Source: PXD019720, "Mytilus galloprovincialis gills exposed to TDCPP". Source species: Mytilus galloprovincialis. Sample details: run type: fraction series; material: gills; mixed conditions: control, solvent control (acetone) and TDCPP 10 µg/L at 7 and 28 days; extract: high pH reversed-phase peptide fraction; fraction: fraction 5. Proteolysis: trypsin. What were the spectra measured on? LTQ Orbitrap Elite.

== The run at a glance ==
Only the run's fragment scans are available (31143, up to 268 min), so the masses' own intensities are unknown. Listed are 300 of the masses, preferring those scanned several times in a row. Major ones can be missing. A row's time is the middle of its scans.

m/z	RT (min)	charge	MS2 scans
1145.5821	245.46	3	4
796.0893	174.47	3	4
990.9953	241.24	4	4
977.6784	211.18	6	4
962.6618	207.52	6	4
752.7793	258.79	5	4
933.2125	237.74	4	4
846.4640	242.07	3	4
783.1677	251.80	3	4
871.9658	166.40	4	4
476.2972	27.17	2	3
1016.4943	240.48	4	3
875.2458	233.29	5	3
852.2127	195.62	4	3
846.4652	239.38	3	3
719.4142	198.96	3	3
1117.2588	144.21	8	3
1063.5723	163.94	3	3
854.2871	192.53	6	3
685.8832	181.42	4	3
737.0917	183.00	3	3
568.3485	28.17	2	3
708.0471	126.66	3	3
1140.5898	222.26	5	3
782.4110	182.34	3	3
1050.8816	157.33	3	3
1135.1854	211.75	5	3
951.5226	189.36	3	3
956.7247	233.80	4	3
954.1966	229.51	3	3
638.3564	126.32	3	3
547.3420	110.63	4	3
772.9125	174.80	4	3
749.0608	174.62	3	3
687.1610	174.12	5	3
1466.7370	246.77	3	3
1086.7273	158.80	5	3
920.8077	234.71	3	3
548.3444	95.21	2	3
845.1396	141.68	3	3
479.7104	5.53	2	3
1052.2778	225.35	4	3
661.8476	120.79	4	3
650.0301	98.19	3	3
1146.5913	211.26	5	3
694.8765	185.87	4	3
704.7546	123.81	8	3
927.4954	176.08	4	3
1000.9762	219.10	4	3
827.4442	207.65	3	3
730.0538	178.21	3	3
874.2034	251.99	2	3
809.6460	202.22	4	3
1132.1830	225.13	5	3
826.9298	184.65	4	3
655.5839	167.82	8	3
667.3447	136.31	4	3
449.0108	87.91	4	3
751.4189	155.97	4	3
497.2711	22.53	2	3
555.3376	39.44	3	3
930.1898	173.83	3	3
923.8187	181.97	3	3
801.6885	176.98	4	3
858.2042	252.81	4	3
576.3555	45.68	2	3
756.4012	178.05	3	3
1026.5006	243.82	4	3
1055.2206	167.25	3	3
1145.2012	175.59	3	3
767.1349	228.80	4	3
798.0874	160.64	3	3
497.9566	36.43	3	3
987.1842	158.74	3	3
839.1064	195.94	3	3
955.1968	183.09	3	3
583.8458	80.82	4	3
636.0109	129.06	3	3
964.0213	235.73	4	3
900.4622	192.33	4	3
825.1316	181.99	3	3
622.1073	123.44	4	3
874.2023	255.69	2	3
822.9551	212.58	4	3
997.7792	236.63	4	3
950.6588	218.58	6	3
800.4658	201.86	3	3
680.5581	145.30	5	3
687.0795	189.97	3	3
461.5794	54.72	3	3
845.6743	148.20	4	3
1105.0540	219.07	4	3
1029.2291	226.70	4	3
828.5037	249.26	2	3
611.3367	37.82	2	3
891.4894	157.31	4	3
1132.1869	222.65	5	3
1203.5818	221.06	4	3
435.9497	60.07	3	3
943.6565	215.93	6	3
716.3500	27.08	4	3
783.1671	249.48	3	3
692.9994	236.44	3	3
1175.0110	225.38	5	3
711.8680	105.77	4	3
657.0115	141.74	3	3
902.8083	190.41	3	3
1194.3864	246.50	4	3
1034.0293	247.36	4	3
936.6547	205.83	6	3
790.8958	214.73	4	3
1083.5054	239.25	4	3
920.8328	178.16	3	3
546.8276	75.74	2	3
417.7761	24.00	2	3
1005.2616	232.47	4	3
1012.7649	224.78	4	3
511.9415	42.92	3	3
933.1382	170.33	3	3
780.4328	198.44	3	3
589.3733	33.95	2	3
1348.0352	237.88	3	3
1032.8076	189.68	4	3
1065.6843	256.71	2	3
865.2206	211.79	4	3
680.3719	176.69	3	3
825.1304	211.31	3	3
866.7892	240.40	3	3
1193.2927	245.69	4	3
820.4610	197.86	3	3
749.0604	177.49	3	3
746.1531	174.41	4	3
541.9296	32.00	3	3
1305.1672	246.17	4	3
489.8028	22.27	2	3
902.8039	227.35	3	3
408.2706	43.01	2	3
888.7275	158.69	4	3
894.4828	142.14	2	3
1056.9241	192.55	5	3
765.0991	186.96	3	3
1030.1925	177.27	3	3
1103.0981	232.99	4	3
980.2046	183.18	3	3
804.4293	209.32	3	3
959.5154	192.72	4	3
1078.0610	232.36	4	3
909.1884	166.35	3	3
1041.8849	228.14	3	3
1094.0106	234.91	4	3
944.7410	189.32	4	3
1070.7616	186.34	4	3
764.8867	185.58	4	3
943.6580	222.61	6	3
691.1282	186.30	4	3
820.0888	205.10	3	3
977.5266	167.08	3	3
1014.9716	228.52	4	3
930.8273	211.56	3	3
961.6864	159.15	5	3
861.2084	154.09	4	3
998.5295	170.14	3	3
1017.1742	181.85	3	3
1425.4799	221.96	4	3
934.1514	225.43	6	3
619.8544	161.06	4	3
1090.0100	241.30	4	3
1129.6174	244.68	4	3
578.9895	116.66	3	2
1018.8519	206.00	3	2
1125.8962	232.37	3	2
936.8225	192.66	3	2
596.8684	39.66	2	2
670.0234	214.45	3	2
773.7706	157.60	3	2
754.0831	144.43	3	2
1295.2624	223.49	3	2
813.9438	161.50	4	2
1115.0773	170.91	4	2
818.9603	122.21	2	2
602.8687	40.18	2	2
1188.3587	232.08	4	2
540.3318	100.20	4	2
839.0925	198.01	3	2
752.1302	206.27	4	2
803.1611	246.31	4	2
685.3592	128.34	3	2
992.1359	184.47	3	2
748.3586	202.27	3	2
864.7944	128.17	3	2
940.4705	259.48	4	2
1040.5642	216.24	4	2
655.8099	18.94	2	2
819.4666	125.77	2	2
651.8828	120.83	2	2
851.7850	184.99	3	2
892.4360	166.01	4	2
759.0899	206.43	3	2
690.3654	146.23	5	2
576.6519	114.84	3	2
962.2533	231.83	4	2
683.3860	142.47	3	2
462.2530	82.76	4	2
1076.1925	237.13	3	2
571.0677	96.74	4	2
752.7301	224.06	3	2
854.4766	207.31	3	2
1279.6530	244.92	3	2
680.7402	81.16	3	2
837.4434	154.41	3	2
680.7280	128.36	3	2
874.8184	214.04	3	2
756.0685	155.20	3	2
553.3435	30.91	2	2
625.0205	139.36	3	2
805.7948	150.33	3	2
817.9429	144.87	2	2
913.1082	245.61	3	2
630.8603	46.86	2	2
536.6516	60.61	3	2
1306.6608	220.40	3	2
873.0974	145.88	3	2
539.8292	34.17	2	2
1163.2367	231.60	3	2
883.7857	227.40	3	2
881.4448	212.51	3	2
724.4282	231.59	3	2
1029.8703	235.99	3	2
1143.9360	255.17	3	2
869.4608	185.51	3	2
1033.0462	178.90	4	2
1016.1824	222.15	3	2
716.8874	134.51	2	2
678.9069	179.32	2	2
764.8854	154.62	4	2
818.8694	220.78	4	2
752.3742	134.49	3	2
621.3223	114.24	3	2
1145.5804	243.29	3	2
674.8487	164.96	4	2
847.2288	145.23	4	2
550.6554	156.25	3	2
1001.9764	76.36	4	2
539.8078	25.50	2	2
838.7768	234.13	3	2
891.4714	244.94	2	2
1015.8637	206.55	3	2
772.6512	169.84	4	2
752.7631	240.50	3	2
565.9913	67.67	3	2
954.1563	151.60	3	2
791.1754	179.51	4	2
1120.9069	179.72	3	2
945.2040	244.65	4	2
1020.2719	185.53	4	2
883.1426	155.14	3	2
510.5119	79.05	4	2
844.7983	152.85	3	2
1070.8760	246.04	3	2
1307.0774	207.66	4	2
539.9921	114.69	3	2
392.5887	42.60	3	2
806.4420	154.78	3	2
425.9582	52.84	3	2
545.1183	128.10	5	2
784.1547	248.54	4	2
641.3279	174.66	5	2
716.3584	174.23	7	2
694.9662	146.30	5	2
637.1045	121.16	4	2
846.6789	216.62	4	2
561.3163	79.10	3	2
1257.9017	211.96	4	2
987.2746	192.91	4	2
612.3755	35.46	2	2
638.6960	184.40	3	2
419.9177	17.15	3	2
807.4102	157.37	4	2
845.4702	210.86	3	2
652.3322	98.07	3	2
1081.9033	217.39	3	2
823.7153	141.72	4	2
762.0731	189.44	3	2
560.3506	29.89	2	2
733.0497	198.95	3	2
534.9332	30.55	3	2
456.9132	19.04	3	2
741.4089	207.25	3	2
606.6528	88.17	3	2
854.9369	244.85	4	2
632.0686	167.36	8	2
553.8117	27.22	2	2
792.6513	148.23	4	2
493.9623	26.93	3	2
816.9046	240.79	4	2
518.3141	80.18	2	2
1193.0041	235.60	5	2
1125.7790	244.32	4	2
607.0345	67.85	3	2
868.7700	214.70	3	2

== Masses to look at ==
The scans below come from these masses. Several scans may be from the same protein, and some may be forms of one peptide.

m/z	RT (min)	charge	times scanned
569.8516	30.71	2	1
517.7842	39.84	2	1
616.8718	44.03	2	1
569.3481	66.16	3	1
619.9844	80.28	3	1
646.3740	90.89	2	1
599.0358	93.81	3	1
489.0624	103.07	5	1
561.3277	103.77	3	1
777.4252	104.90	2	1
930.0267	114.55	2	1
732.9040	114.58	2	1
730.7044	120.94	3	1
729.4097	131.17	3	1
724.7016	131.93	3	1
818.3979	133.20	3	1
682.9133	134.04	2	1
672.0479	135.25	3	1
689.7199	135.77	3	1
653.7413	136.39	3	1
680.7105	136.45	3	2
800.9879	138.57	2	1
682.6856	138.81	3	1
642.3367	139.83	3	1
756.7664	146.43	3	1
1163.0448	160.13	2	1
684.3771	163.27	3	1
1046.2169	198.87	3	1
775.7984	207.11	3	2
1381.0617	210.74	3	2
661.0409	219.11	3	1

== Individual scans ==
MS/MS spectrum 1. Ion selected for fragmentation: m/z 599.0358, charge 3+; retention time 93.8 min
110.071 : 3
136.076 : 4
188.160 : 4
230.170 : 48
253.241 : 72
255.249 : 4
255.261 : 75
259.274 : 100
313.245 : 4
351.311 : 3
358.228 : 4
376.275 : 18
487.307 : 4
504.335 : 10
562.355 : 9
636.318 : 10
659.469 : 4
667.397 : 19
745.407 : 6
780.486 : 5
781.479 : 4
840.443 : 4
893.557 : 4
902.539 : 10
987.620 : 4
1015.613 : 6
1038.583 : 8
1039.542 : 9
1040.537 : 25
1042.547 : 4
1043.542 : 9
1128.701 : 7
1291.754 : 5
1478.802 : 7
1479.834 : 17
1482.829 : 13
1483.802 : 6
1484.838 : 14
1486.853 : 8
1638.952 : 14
Fragment annotation: y1 +K(+229.16) = 376.275 | y2 +Q = 504.335 | y3 +Y = 667.397 | y4 +L = 780.486 | y5 +L = 893.557 | b4 = 902.539 | b5 +L = 1015.613 | b6 +L = 1128.701 | b7 +Y = 1291.754 | y2-NH3 = 487.307 | a5 = 987.620 | imm Y = 136.076 | whole tag = 230.170
Likeliest peptide: (+229.16)-EK(+229.16)GELLYQK(+229.16) (confident, 99%)
From: Cilia- and flagella-associated protein 161 (MGAL_10B009340, A0A8B6F3H7)

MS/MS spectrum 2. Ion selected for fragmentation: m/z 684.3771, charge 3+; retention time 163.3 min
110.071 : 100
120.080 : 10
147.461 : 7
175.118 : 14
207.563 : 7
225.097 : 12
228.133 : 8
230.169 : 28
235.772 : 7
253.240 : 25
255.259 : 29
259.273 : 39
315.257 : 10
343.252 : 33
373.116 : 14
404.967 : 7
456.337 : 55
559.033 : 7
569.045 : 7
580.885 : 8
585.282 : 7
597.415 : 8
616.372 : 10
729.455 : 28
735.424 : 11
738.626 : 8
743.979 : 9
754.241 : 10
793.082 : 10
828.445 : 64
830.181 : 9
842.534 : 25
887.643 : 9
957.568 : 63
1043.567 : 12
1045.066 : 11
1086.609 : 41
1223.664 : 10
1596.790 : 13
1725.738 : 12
Fragment annotation: y1 +R = 175.118 | y5 = 616.372 | y6 +L = 729.455 | y7 +L = 842.534 | y8 +D = 957.568 | y9 +E = 1086.609 | y10 +H = 1223.664 | b1 +(+229.16)-L = 343.252 | b2 +I = 456.337 | b5 +PC(+57.02)D = 828.445 | a1 = 315.257 | LN internal = 228.133 | PC(+57.02)D internal = 373.116 | PC(+57.02)DHED internal = 754.241 | imm H = 110.071 | whole tag = 230.169
Likeliest peptide: (+229.16)-LIPC(+57.02)DHEDLLNITLR (confident, 99%)
From: Kinesin-associated protein 3 (MGAL_10B039196, A0A8B6CL03)

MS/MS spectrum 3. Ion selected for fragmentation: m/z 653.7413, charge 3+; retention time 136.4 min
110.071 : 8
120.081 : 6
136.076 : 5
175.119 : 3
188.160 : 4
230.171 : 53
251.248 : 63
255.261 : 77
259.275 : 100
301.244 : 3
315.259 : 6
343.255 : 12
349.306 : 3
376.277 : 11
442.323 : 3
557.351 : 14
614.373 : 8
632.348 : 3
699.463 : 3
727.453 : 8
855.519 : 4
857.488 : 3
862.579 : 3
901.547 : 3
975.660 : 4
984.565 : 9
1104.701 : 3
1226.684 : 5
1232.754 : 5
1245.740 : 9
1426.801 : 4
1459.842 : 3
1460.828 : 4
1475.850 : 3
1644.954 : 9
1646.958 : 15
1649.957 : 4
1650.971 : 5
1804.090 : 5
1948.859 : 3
Fragment annotation: y1 +K(+229.16) = 376.277 | y3 +EK(+229.16) = 862.579 | y4 +L = 975.660 | y5 +E = 1104.701 | y6 +Q = 1232.754 | b1 +(+229.16)-L = 343.255 | b2 +V = 442.323 | b3 +N(+0.98) = 557.351 | b4 +G = 614.373 | b5 +I = 727.453 | b6 +Q = 855.519 | b7 +E = 984.565 | b9 +LE = 1226.684 | a1 = 315.259 | a5 = 699.463 | whole tag = 230.171
Likeliest peptide: (+229.16)-LVN(+0.98)GIQELEK(+229.16)K(+229.16) (confident, 99%)
From: Creatine kinase (MGAL_10B039074, A0A8B6G3F1)

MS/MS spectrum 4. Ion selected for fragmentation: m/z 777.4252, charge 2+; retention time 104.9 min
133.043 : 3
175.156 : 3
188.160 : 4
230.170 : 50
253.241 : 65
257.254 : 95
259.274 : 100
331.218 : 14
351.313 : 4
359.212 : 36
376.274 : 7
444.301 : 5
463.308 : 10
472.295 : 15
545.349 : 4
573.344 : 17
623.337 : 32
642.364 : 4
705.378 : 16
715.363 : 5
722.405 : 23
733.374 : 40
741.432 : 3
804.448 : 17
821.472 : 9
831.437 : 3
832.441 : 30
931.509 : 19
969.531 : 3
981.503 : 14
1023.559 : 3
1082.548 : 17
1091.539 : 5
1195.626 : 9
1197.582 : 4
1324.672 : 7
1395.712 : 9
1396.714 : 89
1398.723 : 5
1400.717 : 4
Fragment annotation: y1 +K(+229.16) = 376.274 | y2 +S = 463.308 | y3 +C(+57.02) = 623.337 | y4 +V = 722.405 | y5 +V = 821.472 | y6 +C(+57.02) = 981.503 | y7 +T = 1082.548 | y8 +L = 1195.626 | b1 +(+229.16)-E = 359.212 | b2 +L = 472.295 | b3 +T = 573.344 | b4 +C(+57.02) = 733.374 | b5 +V = 832.441 | b6 +V = 931.509 | b7 +C(+57.02) = 1091.539 | y4-NH3 = 705.378 | y5-NH3 = 804.448 | b4-H2O = 715.363 | a1 = 331.218 | a2 = 444.301 | a3 = 545.349 | imm C(cam) = 133.043 | whole tag = 230.170
Likeliest peptide: (+229.16)-ELTC(+57.02)VVC(+57.02)SK(+229.16) (confident, 98%)
From: Short-chain collagen C4-like (MGAL_10B013661, A0A8B6FC70)

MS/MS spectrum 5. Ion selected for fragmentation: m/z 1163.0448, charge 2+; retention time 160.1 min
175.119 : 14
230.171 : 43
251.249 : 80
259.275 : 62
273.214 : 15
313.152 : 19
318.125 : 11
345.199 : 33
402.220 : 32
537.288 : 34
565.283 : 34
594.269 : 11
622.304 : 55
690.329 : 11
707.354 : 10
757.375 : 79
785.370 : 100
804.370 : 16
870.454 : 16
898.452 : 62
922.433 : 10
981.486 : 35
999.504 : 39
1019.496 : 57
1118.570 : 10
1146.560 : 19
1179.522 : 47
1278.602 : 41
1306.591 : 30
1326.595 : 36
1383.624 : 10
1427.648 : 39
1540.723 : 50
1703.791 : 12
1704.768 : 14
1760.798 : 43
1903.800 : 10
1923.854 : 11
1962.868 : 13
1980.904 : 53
Fragment annotation: y1 +R = 175.119 | y5 = 594.269 | y6 +L = 707.354 | y8 +TN = 922.433 | y9 +P = 1019.496 | y10 +C(+57.02) = 1179.522 | y11 +F = 1326.595 | y12 +T = 1427.648 | y13 +L = 1540.723 | y14 +Y = 1703.791 | y15 +G = 1760.798 | y16 +Y = 1923.854 | y17 +G = 1980.904 | b1 +(+229.16)-D = 345.199 | b2 +G = 402.220 | b3 +Y = 565.283 | b4 +G = 622.304 | b5 +Y = 785.370 | b6 +L = 898.452 | b7 +T = 999.504 | b8 +F = 1146.560 | b9 +C(+57.02) = 1306.591 | y2-NH3 = 318.125 | y6-NH3 = 690.329 | y7-NH3 = 804.370 | y17-H2O = 1962.868 | b7-H2O = 981.486 | a3 = 537.288 | a5 = 757.375 | a6 = 870.454 | a8 = 1118.570 | a9 = 1278.602 | PTN internal = 313.152 | whole tag = 230.171
Likeliest peptide: (+229.16)-DGYGYLTFC(+57.02)PTNLGTTC(+57.02)R (confident, 99%)
From: Creatine kinase (MGAL_10B039074, A0A8B6G3F1)

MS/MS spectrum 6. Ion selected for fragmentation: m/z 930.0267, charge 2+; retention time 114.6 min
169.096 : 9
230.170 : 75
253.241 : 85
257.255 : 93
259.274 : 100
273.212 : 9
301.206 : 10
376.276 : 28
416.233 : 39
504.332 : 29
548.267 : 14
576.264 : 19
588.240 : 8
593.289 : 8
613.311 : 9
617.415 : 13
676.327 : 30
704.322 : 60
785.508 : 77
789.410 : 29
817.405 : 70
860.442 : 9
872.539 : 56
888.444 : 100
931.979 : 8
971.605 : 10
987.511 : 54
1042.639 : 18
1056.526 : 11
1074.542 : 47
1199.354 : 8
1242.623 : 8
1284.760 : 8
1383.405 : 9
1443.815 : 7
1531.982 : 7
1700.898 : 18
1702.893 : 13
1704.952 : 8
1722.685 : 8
Fragment annotation: y1 +K(+229.16) = 376.276 | y2 +Q = 504.332 | y3 +I = 617.415 | y5 +PA = 785.508 | y6 +S = 872.539 | y7 +V = 971.605 | y8 +A = 1042.639 | y11 +C(+57.02)QL = 1443.815 | b1 +(+229.16)-A = 301.206 | b2 +D = 416.233 | b3 +C(+57.02) = 576.264 | b4 +Q = 704.322 | b5 +L = 817.405 | b6 +A = 888.444 | b7 +V = 987.511 | b8 +S = 1074.542 | b10 +PA = 1242.623 | b8-H2O = 1056.526 | a1 = 273.212 | a3 = 548.267 | a4 = 676.327 | a5 = 789.410 | a6 = 860.442 | PA internal = 169.096 | whole tag = 230.170
Likeliest peptide: (+229.16)-ADC(+57.02)QLAVSPAIQK(+229.16) (confident, 99%)
From: Cilia- and flagella-associated protein 161 (MGAL_10B009340, A0A8B6F3H7)

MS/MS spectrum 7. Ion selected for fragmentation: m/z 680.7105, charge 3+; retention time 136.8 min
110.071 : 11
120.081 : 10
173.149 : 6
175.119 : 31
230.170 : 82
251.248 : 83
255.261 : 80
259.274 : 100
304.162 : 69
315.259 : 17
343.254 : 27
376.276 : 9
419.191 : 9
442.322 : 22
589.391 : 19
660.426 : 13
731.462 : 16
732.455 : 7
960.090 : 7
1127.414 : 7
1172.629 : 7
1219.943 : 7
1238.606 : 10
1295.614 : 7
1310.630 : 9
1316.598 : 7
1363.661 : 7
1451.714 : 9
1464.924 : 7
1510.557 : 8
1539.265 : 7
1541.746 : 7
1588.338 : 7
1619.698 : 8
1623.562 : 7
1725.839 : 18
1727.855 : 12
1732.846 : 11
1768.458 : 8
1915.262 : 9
Fragment annotation: y1 +R = 175.119 | y2 +E = 304.162 | y3 +D = 419.191 | b1 +(+229.16)-L = 343.254 | b2 +V = 442.322 | b3 +F = 589.391 | b4 +A = 660.426 | b5 +A = 731.462 | y10-NH3 = 1363.661 | a1 = 315.259 | imm F = 120.081 | whole tag = 230.170
Likeliest peptide: (+229.16)-LVFAAAGK(+229.16)EFEDER (confident, 99%)
From: Prostaglandin-H2 D-isomerase / glutathione transferase (MGAL_10B026013, A0A8B6DV09)

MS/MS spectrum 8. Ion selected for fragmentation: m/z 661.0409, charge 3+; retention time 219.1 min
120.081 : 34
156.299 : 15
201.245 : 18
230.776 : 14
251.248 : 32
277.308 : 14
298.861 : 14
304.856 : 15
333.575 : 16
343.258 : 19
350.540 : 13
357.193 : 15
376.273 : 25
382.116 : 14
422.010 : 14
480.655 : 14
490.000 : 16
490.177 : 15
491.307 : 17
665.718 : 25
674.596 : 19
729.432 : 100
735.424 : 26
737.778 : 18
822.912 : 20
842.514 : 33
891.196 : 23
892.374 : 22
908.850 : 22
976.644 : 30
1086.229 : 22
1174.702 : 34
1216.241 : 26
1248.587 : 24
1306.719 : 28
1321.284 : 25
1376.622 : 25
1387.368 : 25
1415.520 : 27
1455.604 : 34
Fragment annotation: y1 +K(+229.16) = 376.273 | y2 +D = 491.307 | y4 +ML = 735.424 | b1 +(+229.16)-L = 343.258 | b5 = 729.432 | b6 +L = 842.514 | imm F = 120.081
Likeliest peptide: (+229.16)-LTVADLAAFDMLDK(+229.16) (probable, 90%)
From: Prostaglandin-H2 D-isomerase / glutathione transferase (MGAL_10B026013, A0A8B6DV09)

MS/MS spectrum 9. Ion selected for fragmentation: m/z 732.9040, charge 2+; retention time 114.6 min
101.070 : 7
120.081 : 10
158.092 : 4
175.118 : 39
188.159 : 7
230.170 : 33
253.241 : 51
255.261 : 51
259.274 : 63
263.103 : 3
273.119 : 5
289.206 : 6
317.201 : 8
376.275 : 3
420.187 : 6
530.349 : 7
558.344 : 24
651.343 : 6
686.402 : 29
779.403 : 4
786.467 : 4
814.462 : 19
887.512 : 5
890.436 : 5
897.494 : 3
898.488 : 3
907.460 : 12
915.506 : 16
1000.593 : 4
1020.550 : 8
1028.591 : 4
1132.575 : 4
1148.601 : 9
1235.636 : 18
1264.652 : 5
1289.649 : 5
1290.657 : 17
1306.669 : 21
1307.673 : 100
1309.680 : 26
Fragment annotation: y1 +R = 175.118 | y5 = 651.343 | y6 +Q = 779.403 | y7 +Q = 907.460 | y8 +L = 1020.550 | y9 +Q = 1148.601 | b1 +(+229.16)-S = 317.201 | b3 +QL = 558.344 | b4 +Q = 686.402 | b5 +Q = 814.462 | b6 +T = 915.506 | b7 +L = 1028.591 | y1-NH3 = 158.092 | y2-NH3 = 273.119 | y3-NH3 = 420.187 | y7-NH3 = 890.436 | b6-H2O = 897.494 | b6-NH3 = 898.488 | a1 = 289.206 | a3 = 530.349 | a5 = 786.467 | a6 = 887.512 | a7 = 1000.593 | imm Q = 101.070 | imm F = 120.081 | whole tag = 230.170
Likeliest peptide: (+229.16)-SQLQQTLFDR (confident, 99%)
From: Cilia- and flagella-associated protein 161 (MGAL_10B009340, A0A8B6F3H7)

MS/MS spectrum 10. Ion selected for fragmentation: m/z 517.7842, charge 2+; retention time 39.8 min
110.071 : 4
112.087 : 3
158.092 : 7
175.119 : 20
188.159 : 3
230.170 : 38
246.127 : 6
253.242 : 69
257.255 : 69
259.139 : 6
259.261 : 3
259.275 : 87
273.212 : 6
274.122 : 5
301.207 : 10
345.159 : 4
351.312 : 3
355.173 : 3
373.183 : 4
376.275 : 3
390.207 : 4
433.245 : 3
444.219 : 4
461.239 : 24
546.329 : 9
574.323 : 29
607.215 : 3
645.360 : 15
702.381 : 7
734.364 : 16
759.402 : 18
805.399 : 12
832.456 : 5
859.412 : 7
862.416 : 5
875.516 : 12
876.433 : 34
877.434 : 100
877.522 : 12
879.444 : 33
Fragment annotation: y1 +R = 175.119 | y4 +GGT = 390.207 | y7 +C(+57.02)LA = 734.364 | b1 +(+229.16)-A = 301.207 | b2 +C(+57.02) = 461.239 | b3 +L = 574.323 | b4 +A = 645.360 | b5 +G = 702.381 | b6 +G = 759.402 | y1-NH3 = 158.092 | y2-NH3 = 259.139 | y4-NH3 = 373.183 | y5-NH3 = 444.219 | a1 = 273.212 | a2 = 433.245 | a3 = 546.329 | C(+57.02)LA internal = 345.159 | imm R-NH3 = 112.087 | whole tag = 230.170
Likeliest peptide: (+229.16)-AC(+57.02)LAGGTR (confident, 99%)
From: Uncharacterized protein (MGAL_10B054671, A0A8B6E647)

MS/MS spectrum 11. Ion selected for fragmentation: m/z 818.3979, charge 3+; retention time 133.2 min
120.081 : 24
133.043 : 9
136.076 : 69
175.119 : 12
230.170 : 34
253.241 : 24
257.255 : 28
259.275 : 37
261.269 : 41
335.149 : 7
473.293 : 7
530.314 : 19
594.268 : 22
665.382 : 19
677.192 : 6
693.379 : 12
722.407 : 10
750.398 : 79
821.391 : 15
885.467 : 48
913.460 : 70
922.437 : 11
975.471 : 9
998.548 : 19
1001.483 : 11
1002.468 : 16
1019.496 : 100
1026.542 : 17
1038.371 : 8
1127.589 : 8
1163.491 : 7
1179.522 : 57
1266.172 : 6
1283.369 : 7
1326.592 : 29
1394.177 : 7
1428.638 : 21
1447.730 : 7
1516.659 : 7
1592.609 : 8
Relative to scan 5, this peptide measures about 128.10 Da heavier. Shared peaks include that scan's y1, y5, y8, y9, y10 and y11. Shifted by that mass: scan 5's b1 to 473.293 (b2 here), b2 to 530.314 (b3 here), b3 to 693.379 (b4 here), b4 to 750.398 (b5 here), b5 to 913.460 (b6 here).
Fragment annotation: y1 +R = 175.119 | y2 +C(+57.02) = 335.149 | y5 +GTT = 594.268 | y7 +NL = 821.391 | y8 +T = 922.437 | y9 +P = 1019.496 | y10 +C(+57.02) = 1179.522 | y11 +F = 1326.592 | b2 +K(+229.16)D = 473.293 | b3 +G = 530.314 | b4 +Y = 693.379 | b5 +G = 750.398 | b6 +Y = 913.460 | b7 +L = 1026.542 | b8 +T = 1127.589 | y9-H2O = 1001.483 | y9-NH3 = 1002.468 | a4 = 665.382 | a5 = 722.407 | a6 = 885.467 | a7 = 998.548 | imm F = 120.081 | imm C(cam) = 133.043 | imm Y = 136.076 | whole tag = 230.170
Likeliest peptide: K(+229.16)DGYGYLTFC(+57.02)PTNLGTTC(+57.02)R (probable, 95%)
From: Creatine kinase (MGAL_10B039074, A0A8B6G3F1)

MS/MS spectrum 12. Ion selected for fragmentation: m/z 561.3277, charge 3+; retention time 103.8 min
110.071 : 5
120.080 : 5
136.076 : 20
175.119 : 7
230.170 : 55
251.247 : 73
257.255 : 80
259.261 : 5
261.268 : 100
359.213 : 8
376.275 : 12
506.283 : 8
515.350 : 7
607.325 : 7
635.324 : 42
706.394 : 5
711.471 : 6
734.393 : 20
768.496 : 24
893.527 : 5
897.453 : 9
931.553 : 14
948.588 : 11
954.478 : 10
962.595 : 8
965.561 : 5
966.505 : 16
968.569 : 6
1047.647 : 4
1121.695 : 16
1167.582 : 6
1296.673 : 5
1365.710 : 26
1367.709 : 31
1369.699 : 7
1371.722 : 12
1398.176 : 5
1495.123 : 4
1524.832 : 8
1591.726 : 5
Fragment annotation: y1 +K(+229.16) = 376.275 | y6 = 948.588 | y7 +V = 1047.647 | b1 +(+229.16)-E = 359.213 | b2 +F = 506.283 | b3 +E = 635.324 | b4 +V = 734.393 | b5 +Y = 897.453 | b6 +G = 954.478 | y2-NH3 = 515.350 | y4-NH3 = 711.471 | y5-NH3 = 768.496 | y6-NH3 = 931.553 | a3 = 607.325 | a4 = 706.394 | imm F = 120.080 | imm Y = 136.076 | whole tag = 230.170
Likeliest peptide: (+229.16)-EFEVYGPVRK(+229.16) (confident, 99%)
From: U1 small nuclear ribonucleoprotein 70 kDa (MGAL_10B040746, A0A8B6CQK7)

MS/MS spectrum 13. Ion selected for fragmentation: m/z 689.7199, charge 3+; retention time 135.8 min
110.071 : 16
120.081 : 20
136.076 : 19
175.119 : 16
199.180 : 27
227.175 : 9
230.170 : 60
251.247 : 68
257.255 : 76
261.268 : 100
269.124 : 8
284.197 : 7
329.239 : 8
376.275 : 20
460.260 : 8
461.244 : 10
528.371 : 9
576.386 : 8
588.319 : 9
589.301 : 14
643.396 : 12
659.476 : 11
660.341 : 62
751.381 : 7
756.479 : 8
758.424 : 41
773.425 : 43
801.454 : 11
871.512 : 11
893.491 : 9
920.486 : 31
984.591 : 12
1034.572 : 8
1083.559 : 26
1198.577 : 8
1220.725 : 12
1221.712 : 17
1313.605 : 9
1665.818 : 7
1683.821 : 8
Fragment annotation: y1 +R = 175.119 | y4 +GTQ = 461.244 | y5 +Q = 589.301 | y6 +A = 660.341 | y7 +I = 773.425 | y8 +F = 920.486 | y9 +Y = 1083.559 | y10 +D = 1198.577 | y11 +D = 1313.605 | b2 +IL = 227.175 | b3 +G = 284.197 | b7 = 984.591 | a2 = 199.180 | GIK(+229.16) internal = 528.371 | K(+229.16)DD internal = 588.319 | GIK(+229.16)D internal = 643.396 | K(+229.16)DDY internal = 751.381 | imm F = 120.081 | imm Y = 136.076 | whole tag = 230.170
Likeliest peptide: ILGIK(+229.16)DDYFIAQGTQR (confident, 99%)
From: Radial spoke head protein 9 homolog (MGAL_10B012726, A0A8B6GLW0)

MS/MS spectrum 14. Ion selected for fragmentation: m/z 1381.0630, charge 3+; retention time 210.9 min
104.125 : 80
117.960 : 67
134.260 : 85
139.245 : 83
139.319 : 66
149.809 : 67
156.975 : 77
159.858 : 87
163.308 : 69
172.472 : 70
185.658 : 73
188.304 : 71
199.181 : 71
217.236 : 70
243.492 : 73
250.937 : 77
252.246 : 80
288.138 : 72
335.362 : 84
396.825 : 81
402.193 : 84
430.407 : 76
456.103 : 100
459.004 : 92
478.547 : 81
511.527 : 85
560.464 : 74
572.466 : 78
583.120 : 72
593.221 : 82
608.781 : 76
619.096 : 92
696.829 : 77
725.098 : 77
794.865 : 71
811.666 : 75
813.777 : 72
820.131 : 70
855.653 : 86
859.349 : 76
Fragment annotation: -
Likeliest peptide: unknown

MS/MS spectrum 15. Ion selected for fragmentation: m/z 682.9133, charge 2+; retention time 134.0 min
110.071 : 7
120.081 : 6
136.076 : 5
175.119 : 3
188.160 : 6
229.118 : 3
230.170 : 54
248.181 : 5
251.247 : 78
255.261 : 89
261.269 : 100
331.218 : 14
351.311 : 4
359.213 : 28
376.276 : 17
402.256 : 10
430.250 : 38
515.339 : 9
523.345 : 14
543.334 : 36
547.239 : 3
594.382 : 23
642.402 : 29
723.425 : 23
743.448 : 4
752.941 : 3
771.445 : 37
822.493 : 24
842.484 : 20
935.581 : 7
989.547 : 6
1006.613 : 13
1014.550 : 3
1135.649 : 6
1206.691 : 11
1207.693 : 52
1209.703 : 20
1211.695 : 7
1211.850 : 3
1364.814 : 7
Fragment annotation: y1 +K(+229.16) = 376.276 | y2 +F = 523.345 | y3 +A = 594.382 | y4 +E = 723.425 | y5 +V = 822.493 | y6 +I = 935.581 | y7 +A = 1006.613 | b1 +(+229.16)-E = 359.213 | b2 +A = 430.250 | b3 +I = 543.334 | b4 +V = 642.402 | b5 +E = 771.445 | b6 +A = 842.484 | b7 +F = 989.547 | a1 = 331.218 | a2 = 402.256 | a3 = 515.339 | a5 = 743.448 | prec = 1364.814 | VE internal = 229.118 | imm F = 120.081 | whole tag = 230.170
Likeliest peptide: (+229.16)-EAIVEAFK(+229.16) (confident, 99%)
From: EF-hand domain-containing protein (MGAL_10B062908, A0A8B6CHJ2)

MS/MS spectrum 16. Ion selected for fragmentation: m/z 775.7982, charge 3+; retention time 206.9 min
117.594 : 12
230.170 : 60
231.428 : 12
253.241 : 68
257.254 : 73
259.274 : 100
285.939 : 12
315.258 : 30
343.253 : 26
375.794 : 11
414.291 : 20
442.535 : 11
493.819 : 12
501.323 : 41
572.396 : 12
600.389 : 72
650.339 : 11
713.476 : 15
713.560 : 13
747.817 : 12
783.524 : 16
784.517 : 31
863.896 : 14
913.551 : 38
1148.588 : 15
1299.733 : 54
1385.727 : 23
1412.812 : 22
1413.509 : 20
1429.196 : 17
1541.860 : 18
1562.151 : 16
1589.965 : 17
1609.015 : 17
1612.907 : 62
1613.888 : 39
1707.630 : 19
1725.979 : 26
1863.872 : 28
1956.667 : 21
Fragment annotation: y9 = 1299.733 | y10 +I = 1412.812 | y11 +E = 1541.860 | y12 +A = 1612.907 | y13 +I = 1725.979 | b1 +(+229.16)-L = 343.253 | b2 +A = 414.291 | b3 +S = 501.323 | b4 +V = 600.389 | b5 +I = 713.476 | b6 +A = 784.517 | b7 +E = 913.551 | b11 = 1385.727 | a1 = 315.258 | a4 = 572.396 | whole tag = 230.170
Likeliest peptide: (+229.16)-LASVIAEIDEDVK(+229.16)IVPR (confident, 99%)
From: Radial spoke head protein 9 homolog (MGAL_10B012726, A0A8B6GLW0)

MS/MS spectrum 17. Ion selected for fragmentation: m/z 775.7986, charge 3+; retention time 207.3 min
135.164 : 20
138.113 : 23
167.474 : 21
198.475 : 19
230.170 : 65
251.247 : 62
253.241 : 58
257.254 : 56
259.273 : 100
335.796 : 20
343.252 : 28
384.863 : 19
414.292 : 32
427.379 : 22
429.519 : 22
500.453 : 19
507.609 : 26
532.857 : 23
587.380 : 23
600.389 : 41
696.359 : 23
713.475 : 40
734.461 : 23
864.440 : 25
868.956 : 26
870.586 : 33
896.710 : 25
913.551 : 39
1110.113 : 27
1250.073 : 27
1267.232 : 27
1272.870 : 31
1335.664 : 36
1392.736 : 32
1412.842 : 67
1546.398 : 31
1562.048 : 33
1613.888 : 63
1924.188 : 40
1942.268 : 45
Same precursor as scan 16 and at about the same time. Recurring here: scan 16's b1, b2, b4, b5, b7 and y10.
Fragment annotation: y10 = 1412.842 | b1 +(+229.16)-L = 343.252 | b2 +A = 414.292 | b4 +SV = 600.389 | b5 +I = 713.475 | b7 +AE = 913.551 | whole tag = 230.170
Likeliest peptide: (+229.16)-LASVIAEIDEDVK(+229.16)IVPR (probable, 90%)
From: Radial spoke head protein 9 homolog (MGAL_10B012726, A0A8B6GLW0)

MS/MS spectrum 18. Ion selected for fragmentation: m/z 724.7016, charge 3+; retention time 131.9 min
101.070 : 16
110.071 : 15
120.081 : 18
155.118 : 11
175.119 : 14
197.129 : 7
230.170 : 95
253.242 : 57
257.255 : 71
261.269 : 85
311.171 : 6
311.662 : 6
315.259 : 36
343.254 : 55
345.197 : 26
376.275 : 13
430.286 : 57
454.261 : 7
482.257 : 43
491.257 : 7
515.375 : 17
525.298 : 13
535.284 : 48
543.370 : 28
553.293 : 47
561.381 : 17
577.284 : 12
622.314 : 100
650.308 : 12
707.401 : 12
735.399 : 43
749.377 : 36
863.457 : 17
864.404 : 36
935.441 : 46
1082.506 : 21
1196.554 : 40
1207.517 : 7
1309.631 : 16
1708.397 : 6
Fragment annotation: y1 +R = 175.119 | y5 = 535.284 | y6 +D = 650.308 | y7 +V = 749.377 | y8 +D = 864.404 | y9 +A = 935.441 | y10 +F = 1082.506 | y11 +N = 1196.554 | y12 +I = 1309.631 | b1 +(+229.16)-D = 345.197 | b2 +H = 482.257 | b3 +A = 553.293 | b4 +S(-18.01) = 622.314 | b4^2+ = 311.662 | b5 +I = 735.399 | b6 +Q = 863.457 | a2 = 454.261 | a3 = 525.298 | a5 = 707.401 | S(-18.01)IQ internal = 311.171 | imm Q = 101.070 | imm H = 110.071 | imm F = 120.081 | whole tag = 230.170
Likeliest peptide: (+229.16)-DHAS(-18.01)IQINFADVDTTTGR (probable, 90%)
From: 40S ribosomal protein S21 (MGAL_10B049522, A0A8B6CK63)

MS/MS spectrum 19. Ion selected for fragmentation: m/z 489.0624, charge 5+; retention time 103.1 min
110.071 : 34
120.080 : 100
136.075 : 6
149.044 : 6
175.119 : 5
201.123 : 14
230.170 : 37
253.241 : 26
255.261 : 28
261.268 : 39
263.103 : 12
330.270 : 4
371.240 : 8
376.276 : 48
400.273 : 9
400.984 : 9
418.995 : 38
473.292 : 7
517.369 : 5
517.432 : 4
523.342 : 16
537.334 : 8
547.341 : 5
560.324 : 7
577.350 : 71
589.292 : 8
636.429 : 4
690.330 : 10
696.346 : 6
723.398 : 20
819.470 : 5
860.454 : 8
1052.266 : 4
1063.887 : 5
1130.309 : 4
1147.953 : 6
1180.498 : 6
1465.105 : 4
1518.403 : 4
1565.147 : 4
Fragment annotation: y1 +K(+229.16) = 376.276 | y3 +SN = 577.350 | b2 +(+229.16)-GI = 400.273 | b3 +H = 537.334 | b5 +GE = 723.398 | b6 +H = 860.454 | b9^2+ +TES = 589.292 | y2-NH3 = 473.292 | y3-NH3 = 560.324 | IS internal = 201.123 | FD internal = 263.103 | imm H = 110.071 | imm F = 120.080 | whole tag = 230.170
Likeliest peptide: (+229.16)-GIHGEHTESVGGVFDISNK(+229.16) (probable, 90%)
From: Creatine kinase (MGAL_10B039074, A0A8B6G3F1)

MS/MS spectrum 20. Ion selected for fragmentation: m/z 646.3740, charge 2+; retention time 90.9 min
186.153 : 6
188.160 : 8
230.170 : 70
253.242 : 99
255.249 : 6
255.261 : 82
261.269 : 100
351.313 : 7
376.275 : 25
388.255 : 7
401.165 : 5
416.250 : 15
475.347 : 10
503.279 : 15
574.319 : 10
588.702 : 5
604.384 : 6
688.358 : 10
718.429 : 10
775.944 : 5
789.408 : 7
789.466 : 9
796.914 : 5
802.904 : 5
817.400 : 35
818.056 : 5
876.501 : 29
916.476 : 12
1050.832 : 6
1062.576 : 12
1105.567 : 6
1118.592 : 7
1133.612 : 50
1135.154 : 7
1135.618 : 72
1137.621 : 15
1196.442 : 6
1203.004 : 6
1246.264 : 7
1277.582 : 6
Fragment annotation: y1 +K(+229.16) = 376.275 | y2 +V = 475.347 | y3 +E = 604.384 | y4 +N = 718.429 | y5 +A = 789.466 | y6 +S = 876.501 | b1 +(+229.16)-W = 416.250 | b2 +S = 503.279 | b3 +A = 574.319 | b4 +N = 688.358 | b5 +E = 817.400 | b6 +V = 916.476 | a1 = 388.255 | a5 = 789.408 | whole tag = 230.170
Likeliest peptide: (+229.16)-WSANEVK(+229.16) (confident, 99%)
From: phosphoglycerate mutase (2,3-diphosphoglycerate-dependent) (MGAL_10B040287, A0A8B6FA55)

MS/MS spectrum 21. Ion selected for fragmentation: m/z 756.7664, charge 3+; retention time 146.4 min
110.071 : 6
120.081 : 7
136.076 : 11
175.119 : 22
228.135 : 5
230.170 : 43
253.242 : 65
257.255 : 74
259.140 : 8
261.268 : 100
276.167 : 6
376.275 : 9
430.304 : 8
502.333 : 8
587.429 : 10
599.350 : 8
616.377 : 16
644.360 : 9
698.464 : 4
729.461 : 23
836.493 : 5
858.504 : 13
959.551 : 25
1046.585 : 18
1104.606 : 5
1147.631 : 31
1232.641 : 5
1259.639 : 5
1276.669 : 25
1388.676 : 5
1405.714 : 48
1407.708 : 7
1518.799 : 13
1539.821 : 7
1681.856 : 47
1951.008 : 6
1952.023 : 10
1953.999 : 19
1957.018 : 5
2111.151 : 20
Fragment annotation: y1 +R = 175.119 | y2 +T = 276.167 | y4 +LL = 502.333 | y5 +N = 616.377 | y6 +L = 729.461 | y7 +E = 858.504 | y8 +T = 959.551 | y9 +S = 1046.585 | y10 +T = 1147.631 | y11 +E = 1276.669 | y12 +E = 1405.714 | y13 +I = 1518.799 | y14 +Y = 1681.856 | b1 +(+229.16)-K(+229.16) = 587.429 | b9 = 1539.821 | y2-NH3 = 259.140 | y5-NH3 = 599.350 | y11-NH3 = 1259.639 | LN internal = 228.135 | imm Y = 136.076 | whole tag = 230.170
Likeliest peptide: (+229.16)-K(+229.16)YIEETSTELNLLTR (confident, 99%)
From: Choline transporter-like protein (MGAL_10B072569, A0A8B6BWI3)

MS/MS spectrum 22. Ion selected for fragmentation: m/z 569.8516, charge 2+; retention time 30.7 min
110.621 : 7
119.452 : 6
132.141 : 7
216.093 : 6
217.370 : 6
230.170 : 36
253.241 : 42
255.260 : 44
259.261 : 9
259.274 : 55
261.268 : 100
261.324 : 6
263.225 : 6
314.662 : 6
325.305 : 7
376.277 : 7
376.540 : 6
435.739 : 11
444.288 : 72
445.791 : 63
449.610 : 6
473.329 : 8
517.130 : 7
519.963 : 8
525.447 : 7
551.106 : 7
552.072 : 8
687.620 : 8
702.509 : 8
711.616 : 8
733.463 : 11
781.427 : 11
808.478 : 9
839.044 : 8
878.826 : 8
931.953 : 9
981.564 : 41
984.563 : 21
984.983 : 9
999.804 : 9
Fragment annotation: -
Likeliest peptide: unidentified

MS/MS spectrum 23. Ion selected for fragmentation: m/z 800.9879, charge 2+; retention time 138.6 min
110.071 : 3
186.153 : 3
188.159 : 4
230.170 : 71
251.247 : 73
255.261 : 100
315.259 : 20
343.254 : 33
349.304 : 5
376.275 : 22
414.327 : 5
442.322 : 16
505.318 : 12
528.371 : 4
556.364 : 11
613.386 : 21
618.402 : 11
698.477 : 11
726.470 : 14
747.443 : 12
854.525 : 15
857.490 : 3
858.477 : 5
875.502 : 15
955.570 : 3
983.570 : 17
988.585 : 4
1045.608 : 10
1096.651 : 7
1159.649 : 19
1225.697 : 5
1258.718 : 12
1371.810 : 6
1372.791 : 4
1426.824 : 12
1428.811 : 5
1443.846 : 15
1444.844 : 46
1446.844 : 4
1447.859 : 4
Relative to scan 3, this peptide measures about 358.24 Da lighter. Recurring here: that scan's b1, b2 and y1.
Fragment annotation: y1 +K(+229.16) = 376.275 | y2 +E = 505.318 | y3 +L = 618.402 | y4 +E = 747.443 | y5 +Q = 875.502 | y6 +I = 988.585 | y7 +G = 1045.608 | y8 +N = 1159.649 | y9 +V = 1258.718 | b1 +(+229.16)-L = 343.254 | b2 +V = 442.322 | b3 +N = 556.364 | b4 +G = 613.386 | b5 +I = 726.470 | b6 +Q = 854.525 | b7 +E = 983.570 | b8 +L = 1096.651 | b9 +E = 1225.697 | y5-H2O = 857.490 | y5-NH3 = 858.477 | a1 = 315.259 | a2 = 414.327 | a3 = 528.371 | a5 = 698.477 | a7 = 955.570 | whole tag = 230.170
Likeliest peptide: (+229.16)-LVNGIQELEK(+229.16) (confident, 99%)
From: Creatine kinase (MGAL_10B039074, A0A8B6G3F1)

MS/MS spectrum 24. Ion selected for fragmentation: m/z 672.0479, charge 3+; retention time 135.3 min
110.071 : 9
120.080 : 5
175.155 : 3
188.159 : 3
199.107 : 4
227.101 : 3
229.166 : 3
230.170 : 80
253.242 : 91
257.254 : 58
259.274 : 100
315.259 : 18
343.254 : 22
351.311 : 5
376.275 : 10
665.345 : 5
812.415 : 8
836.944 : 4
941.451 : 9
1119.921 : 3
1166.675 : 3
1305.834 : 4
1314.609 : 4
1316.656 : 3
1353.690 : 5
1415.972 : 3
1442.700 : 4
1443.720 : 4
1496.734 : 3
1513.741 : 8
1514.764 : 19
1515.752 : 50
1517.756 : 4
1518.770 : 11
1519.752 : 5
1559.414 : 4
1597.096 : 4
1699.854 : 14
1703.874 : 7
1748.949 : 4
Fragment annotation: y1 +K(+229.16) = 376.275 | y3 +C(+57.02)E = 665.345 | y4 +F = 812.415 | y5 +E = 941.451 | b1 +(+229.16)-L = 343.254 | a1 = 315.259 | imm F = 120.080 | whole tag = 230.170
Likeliest peptide: (+229.16)-LPEFK(+229.16)EFC(+57.02)EK(+229.16) (probable, 90%)
From: Creatine kinase (MGAL_10B039074, A0A8B6G3F1)

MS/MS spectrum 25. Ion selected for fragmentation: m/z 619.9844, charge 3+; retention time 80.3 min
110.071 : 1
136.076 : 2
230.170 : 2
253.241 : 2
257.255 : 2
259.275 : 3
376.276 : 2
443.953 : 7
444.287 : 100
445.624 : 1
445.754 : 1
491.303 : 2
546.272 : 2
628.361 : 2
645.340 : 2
Fragment annotation: y1 +K(+229.16) = 376.276 | y2 +D = 491.303 | y3 +H = 628.361 | b3 +(+229.16)-DNS = 546.272 | b4 +V = 645.340 | imm H = 110.071 | imm Y = 136.076 | whole tag = 230.170
Likeliest peptide: (+229.16)-DNSVYSTSFHDK(+229.16) (probable, 90%)
From: Short-chain collagen C4-like (MGAL_10B013661, A0A8B6FC70)

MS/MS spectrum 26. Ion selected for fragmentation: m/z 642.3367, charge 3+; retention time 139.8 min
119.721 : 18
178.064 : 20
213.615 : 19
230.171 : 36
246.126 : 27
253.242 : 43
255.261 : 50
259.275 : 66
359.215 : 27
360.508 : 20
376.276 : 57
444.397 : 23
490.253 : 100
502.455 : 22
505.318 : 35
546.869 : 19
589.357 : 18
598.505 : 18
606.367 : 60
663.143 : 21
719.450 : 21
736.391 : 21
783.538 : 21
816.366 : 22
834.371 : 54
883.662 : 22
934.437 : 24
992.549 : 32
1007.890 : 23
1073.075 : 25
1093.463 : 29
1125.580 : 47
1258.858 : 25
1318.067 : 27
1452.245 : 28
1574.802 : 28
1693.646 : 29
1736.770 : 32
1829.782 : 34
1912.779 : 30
Fragment annotation: y1 +K(+229.16) = 376.276 | y2 +E = 505.318 | y3 +T = 606.367 | y4 +I = 719.450 | b1 +(+229.16)-E = 359.215 | b2 +M = 490.253 | b5 +PC(+57.02)S = 834.371 | b7 +VC(+57.02) = 1093.463 | b5-H2O = 816.366 | whole tag = 230.171
Likeliest peptide: (+229.16)-EMPC(+57.02)SVC(+57.02)LITEK(+229.16) (confident, 99%)
From: Short-chain collagen C4-like (MGAL_10B013661, A0A8B6FC70)

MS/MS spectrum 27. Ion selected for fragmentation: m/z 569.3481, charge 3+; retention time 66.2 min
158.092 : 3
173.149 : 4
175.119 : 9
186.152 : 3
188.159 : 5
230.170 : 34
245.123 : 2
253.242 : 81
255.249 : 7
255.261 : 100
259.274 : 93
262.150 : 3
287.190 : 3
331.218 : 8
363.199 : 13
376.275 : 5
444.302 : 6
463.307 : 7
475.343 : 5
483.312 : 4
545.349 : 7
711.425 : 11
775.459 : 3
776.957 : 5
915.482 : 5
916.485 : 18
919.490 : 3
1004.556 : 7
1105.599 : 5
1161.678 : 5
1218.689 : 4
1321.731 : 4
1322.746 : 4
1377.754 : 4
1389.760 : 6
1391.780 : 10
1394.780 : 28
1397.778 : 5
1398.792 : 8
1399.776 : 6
Fragment annotation: y1 +K(+229.16) = 376.275 | y2 +S = 463.307 | y6 = 1161.678 | b1 +(+229.16)-T = 331.218 | b2 +I = 444.302 | b3 +T = 545.349 | whole tag = 230.170
Likeliest peptide: (+229.16)-TITPEK(+229.16)DSK(+229.16) (likely, 75%)
From: Heat shock 70 kDa protein 12A (MGAL_10B039141, A0A8B6FMN8), if the peptide is right

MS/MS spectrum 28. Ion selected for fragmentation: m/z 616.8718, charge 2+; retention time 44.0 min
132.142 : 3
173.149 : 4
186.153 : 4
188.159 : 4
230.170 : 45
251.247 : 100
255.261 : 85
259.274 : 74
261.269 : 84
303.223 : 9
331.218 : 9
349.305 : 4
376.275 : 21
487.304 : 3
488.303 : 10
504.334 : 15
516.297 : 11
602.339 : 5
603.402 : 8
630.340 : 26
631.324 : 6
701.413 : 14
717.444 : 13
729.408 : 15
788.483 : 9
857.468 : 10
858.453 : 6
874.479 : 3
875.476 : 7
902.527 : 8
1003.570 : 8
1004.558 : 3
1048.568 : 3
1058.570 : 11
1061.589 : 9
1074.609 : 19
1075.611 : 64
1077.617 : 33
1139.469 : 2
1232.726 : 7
Fragment annotation: y1 +K(+229.16) = 376.275 | y2 +Q = 504.334 | y3 +V = 603.402 | y4 +N = 717.444 | y5 +A = 788.483 | y6 +N = 902.527 | b1 +(+229.16)-T = 331.218 | b3 +NA = 516.297 | b4 +N = 630.340 | b5 +V = 729.408 | b6 +Q = 857.468 | y2-NH3 = 487.304 | a1 = 303.223 | a3 = 488.303 | a5 = 701.413 | whole tag = 230.170
Likeliest peptide: (+229.16)-TNANVQK(+229.16) (confident, 99%)
From: Prostaglandin-H2 D-isomerase / glutathione transferase (MGAL_10B026013, A0A8B6DV09)

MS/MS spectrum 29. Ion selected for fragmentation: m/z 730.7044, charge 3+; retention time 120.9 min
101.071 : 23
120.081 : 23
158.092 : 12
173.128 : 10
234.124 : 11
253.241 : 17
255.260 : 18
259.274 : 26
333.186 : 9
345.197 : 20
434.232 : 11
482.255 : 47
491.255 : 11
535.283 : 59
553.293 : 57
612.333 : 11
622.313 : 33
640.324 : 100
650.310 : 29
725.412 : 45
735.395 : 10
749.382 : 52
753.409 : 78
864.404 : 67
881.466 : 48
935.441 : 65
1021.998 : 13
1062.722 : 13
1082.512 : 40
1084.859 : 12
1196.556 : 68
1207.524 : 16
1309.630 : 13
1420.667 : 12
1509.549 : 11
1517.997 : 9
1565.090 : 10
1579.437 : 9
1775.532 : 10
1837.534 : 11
Against scan 18, this peptide measures about 18.01 Da heavier. Shared peaks include scan 18's y5, y6, y7, y8, y9, y10, y11 and y12. Moved by the same mass: that scan's b4 to 640.324, b5 to 753.409, b6 to 881.466.
Fragment annotation: y3 +TGR = 333.186 | y4 +T = 434.232 | y5 +T = 535.283 | y6 +D = 650.310 | y7 +V = 749.382 | y8 +D = 864.404 | y9 +A = 935.441 | y10 +F = 1082.512 | y11 +N = 1196.556 | y12 +I = 1309.630 | b1 +(+229.16)-D = 345.197 | b2 +H = 482.255 | b3 +A = 553.293 | b4 +S = 640.324 | b5 +I = 753.409 | b6 +Q = 881.466 | y1-NH3 = 158.092 | y13-NH3 = 1420.667 | b4-H2O = 622.313 | b5-H2O = 735.395 | a4 = 612.333 | a5 = 725.412 | imm Q = 101.071 | imm F = 120.081
Likeliest peptide: (+229.16)-DHASIQINFADVDTTTGR (confident, 99%)
From: 40S ribosomal protein S21 (MGAL_10B049522, A0A8B6CK63)

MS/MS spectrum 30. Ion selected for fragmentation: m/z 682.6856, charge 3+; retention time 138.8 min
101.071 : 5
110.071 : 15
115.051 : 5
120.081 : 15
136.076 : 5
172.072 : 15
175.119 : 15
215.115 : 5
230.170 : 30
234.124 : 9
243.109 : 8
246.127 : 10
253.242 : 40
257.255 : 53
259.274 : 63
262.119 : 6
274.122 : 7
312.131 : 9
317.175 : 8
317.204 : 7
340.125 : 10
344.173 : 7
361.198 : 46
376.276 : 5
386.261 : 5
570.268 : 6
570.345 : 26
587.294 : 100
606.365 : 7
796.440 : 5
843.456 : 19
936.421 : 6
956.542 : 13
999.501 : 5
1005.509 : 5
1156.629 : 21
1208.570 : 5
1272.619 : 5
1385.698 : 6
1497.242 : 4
Fragment annotation: y1 +R = 175.119 | y2 +W = 361.198 | y4 +PE = 587.294 | y7 +PK(+229.16)D = 1156.629 | b2 +GG = 115.051 | b3 +G = 172.072 | b4 +A = 243.109 | y2-NH3 = 344.173 | y4-NH3 = 570.268 | b5-NH3 = 340.125 | a4 = 215.115 | PK(+229.16)D internal = 570.345 | PK(+229.16)DPE internal = 796.440 | imm F = 120.081 | whole tag = 230.170
Likeliest peptide: GGGANFLC(+57.02)LPK(+229.16)DPEWR (probable, 90%)
From: Short-chain collagen C4-like (MGAL_10B013661, A0A8B6FC70)

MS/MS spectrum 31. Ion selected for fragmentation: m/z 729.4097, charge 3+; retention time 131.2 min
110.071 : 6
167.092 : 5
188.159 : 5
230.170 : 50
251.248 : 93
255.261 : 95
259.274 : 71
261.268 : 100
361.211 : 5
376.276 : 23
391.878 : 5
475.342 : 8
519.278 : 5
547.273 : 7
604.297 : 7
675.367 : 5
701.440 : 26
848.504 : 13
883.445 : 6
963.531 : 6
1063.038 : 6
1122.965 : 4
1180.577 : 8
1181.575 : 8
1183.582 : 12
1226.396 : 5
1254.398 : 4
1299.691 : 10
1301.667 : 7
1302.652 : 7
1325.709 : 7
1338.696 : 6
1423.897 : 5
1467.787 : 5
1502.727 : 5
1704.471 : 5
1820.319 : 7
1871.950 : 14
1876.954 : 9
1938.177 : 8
Fragment annotation: y1 +K(+229.16) = 376.276 | y2 +V = 475.342 | y4 +PE = 701.440 | y5 +F = 848.504 | y6 +D = 963.531 | b1 +(+229.16)-M = 361.211 | b3 +GE = 547.273 | b4 +G = 604.297 | b8 = 1338.696 | b9-H2O = 1467.787 | a3 = 519.278 | whole tag = 230.170
Likeliest peptide: (+229.16)-MGEGVYK(+229.16)DFPEVK(+229.16) (confident, 99%)
From: Prostaglandin-H2 D-isomerase / glutathione transferase (MGAL_10B026013, A0A8B6DV09)

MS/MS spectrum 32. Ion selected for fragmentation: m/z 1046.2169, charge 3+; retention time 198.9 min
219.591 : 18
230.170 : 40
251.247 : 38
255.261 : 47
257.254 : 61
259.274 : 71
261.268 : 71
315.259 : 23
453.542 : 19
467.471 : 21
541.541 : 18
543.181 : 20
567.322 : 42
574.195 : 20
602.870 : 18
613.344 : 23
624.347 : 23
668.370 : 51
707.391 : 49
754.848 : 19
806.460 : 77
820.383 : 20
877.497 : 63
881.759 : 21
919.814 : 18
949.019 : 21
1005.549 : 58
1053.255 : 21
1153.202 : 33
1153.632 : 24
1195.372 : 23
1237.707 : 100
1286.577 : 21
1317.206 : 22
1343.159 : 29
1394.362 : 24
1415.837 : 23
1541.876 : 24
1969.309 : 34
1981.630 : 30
Fragment annotation: y5 = 567.322 | y6 +T = 668.370 | y9 +PK(+229.16)D = 1237.707 | b5 = 707.391 | b6 +V = 806.460 | b7 +A = 877.497 | b8 +Q = 1005.549 | a1 = 315.259 | whole tag = 230.170
Likeliest peptide: (+229.16)-LSYGGVAQFLNEFEDPK(+229.16)DTPPPTR (probable, 90%)
From: U1 small nuclear ribonucleoprotein 70 kDa (MGAL_10B040746, A0A8B6CQK7)

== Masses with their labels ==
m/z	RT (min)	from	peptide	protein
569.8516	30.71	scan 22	not assigned	-
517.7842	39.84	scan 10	(+229.16)-AC(+57.02)LAGGTR	Uncharacterized protein (A0A8B6E647)
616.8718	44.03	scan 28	(+229.16)-TNANVQK(+229.16)	Prostaglandin-H2 D-isomerase / glutathione transferase (A0A8B6DV09)
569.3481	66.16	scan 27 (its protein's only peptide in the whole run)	(+229.16)-TITPEK(+229.16)DSK(+229.16) (uncertain)	Heat shock 70 kDa protein 12A (A0A8B6FMN8), if the peptide is right (rests on one peptide)
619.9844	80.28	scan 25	(+229.16)-DNSVYSTSFHDK(+229.16)	Short-chain collagen C4-like (A0A8B6FC70)
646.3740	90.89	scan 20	(+229.16)-WSANEVK(+229.16)	phosphoglycerate mutase (2,3-diphosphoglycerate-dependent) (A0A8B6FA55)
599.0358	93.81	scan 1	(+229.16)-EK(+229.16)GELLYQK(+229.16)	Cilia- and flagella-associated protein 161 (A0A8B6F3H7)
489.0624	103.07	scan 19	(+229.16)-GIHGEHTESVGGVFDISNK(+229.16)	Creatine kinase (A0A8B6G3F1)
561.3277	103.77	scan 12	(+229.16)-EFEVYGPVRK(+229.16)	U1 small nuclear ribonucleoprotein 70 kDa (A0A8B6CQK7)
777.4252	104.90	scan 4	(+229.16)-ELTC(+57.02)VVC(+57.02)SK(+229.16)	Short-chain collagen C4-like (A0A8B6FC70)
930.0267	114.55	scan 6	(+229.16)-ADC(+57.02)QLAVSPAIQK(+229.16)	Cilia- and flagella-associated protein 161 (A0A8B6F3H7)
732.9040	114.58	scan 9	(+229.16)-SQLQQTLFDR	Cilia- and flagella-associated protein 161 (A0A8B6F3H7)
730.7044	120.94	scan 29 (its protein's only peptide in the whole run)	(+229.16)-DHASIQINFADVDTTTGR	40S ribosomal protein S21 (A0A8B6CK63) (rests on one peptide)
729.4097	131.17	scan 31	(+229.16)-MGEGVYK(+229.16)DFPEVK(+229.16)	Prostaglandin-H2 D-isomerase / glutathione transferase (A0A8B6DV09)
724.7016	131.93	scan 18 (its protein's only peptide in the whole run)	(+229.16)-DHAS(-18.01)IQINFADVDTTTGR	40S ribosomal protein S21 (A0A8B6CK63) (rests on one peptide)
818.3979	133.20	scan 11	K(+229.16)DGYGYLTFC(+57.02)PTNLGTTC(+57.02)R	Creatine kinase (A0A8B6G3F1)
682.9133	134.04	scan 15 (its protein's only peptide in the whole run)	(+229.16)-EAIVEAFK(+229.16)	EF-hand domain-containing protein (A0A8B6CHJ2) (rests on one peptide)
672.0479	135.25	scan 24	(+229.16)-LPEFK(+229.16)EFC(+57.02)EK(+229.16)	Creatine kinase (A0A8B6G3F1)
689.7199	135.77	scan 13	ILGIK(+229.16)DDYFIAQGTQR	Radial spoke head protein 9 homolog (A0A8B6GLW0)
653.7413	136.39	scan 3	(+229.16)-LVN(+0.98)GIQELEK(+229.16)K(+229.16)	Creatine kinase (A0A8B6G3F1)
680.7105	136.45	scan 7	(+229.16)-LVFAAAGK(+229.16)EFEDER	Prostaglandin-H2 D-isomerase / glutathione transferase (A0A8B6DV09)
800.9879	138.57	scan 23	(+229.16)-LVNGIQELEK(+229.16)	Creatine kinase (A0A8B6G3F1)
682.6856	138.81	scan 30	GGGANFLC(+57.02)LPK(+229.16)DPEWR	Short-chain collagen C4-like (A0A8B6FC70)
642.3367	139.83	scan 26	(+229.16)-EMPC(+57.02)SVC(+57.02)LITEK(+229.16)	Short-chain collagen C4-like (A0A8B6FC70)
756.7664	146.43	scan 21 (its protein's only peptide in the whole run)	(+229.16)-K(+229.16)YIEETSTELNLLTR	Choline transporter-like protein (A0A8B6BWI3) (rests on one peptide)
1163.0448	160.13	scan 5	(+229.16)-DGYGYLTFC(+57.02)PTNLGTTC(+57.02)R	Creatine kinase (A0A8B6G3F1)
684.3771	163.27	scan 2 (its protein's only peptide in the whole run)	(+229.16)-LIPC(+57.02)DHEDLLNITLR	Kinesin-associated protein 3 (A0A8B6CL03) (rests on one peptide)
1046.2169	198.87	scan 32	(+229.16)-LSYGGVAQFLNEFEDPK(+229.16)DTPPPTR	U1 small nuclear ribonucleoprotein 70 kDa (A0A8B6CQK7)
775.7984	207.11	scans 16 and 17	(+229.16)-LASVIAEIDEDVK(+229.16)IVPR	Radial spoke head protein 9 homolog (A0A8B6GLW0)
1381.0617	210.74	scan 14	not assigned	-
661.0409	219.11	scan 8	(+229.16)-LTVADLAAFDMLDK(+229.16)	Prostaglandin-H2 D-isomerase / glutathione transferase (A0A8B6DV09)

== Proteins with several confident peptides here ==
- Scans 1, 6 and 9: 3 peptides of Cilia- and flagella-associated protein 161 (MGAL_10B009340, A0A8B6F3H7). These scans cover residues 34-42, 44-53 and 91-103 of its 293 residues.
- Scans 3, 5, 11, 19, 23 and 24: 6 peptides of Creatine kinase (MGAL_10B039074, A0A8B6G3F1). These scans cover residues 243-253, 259-277, 290-299 and 306-324 of its 341 residues.
- Scans 4, 25, 26 and 30: 4 peptides of Short-chain collagen C4-like (MGAL_10B013661, A0A8B6FC70). These scans cover residues 101-116, 138-161 and 241-249 of its 249 residues.
- Scans 7, 8, 28 and 31: 4 peptides of Prostaglandin-H2 D-isomerase / glutathione transferase (MGAL_10B026013, A0A8B6DV09). These scans cover residues 21-34, 152-165, 172-184 and 192-198 of its 208 residues.
- Scans 12 and 32: 2 peptides of U1 small nuclear ribonucleoprotein 70 kDa (MGAL_10B040746, A0A8B6CQK7). These scans cover residues 35-58 and 121-130 of its 398 residues.
- Scans 13, 16 and 17: 2 peptides of Radial spoke head protein 9 homolog (MGAL_10B012726, A0A8B6GLW0). These scans cover residues 92-107 and 182-198 of its 318 residues.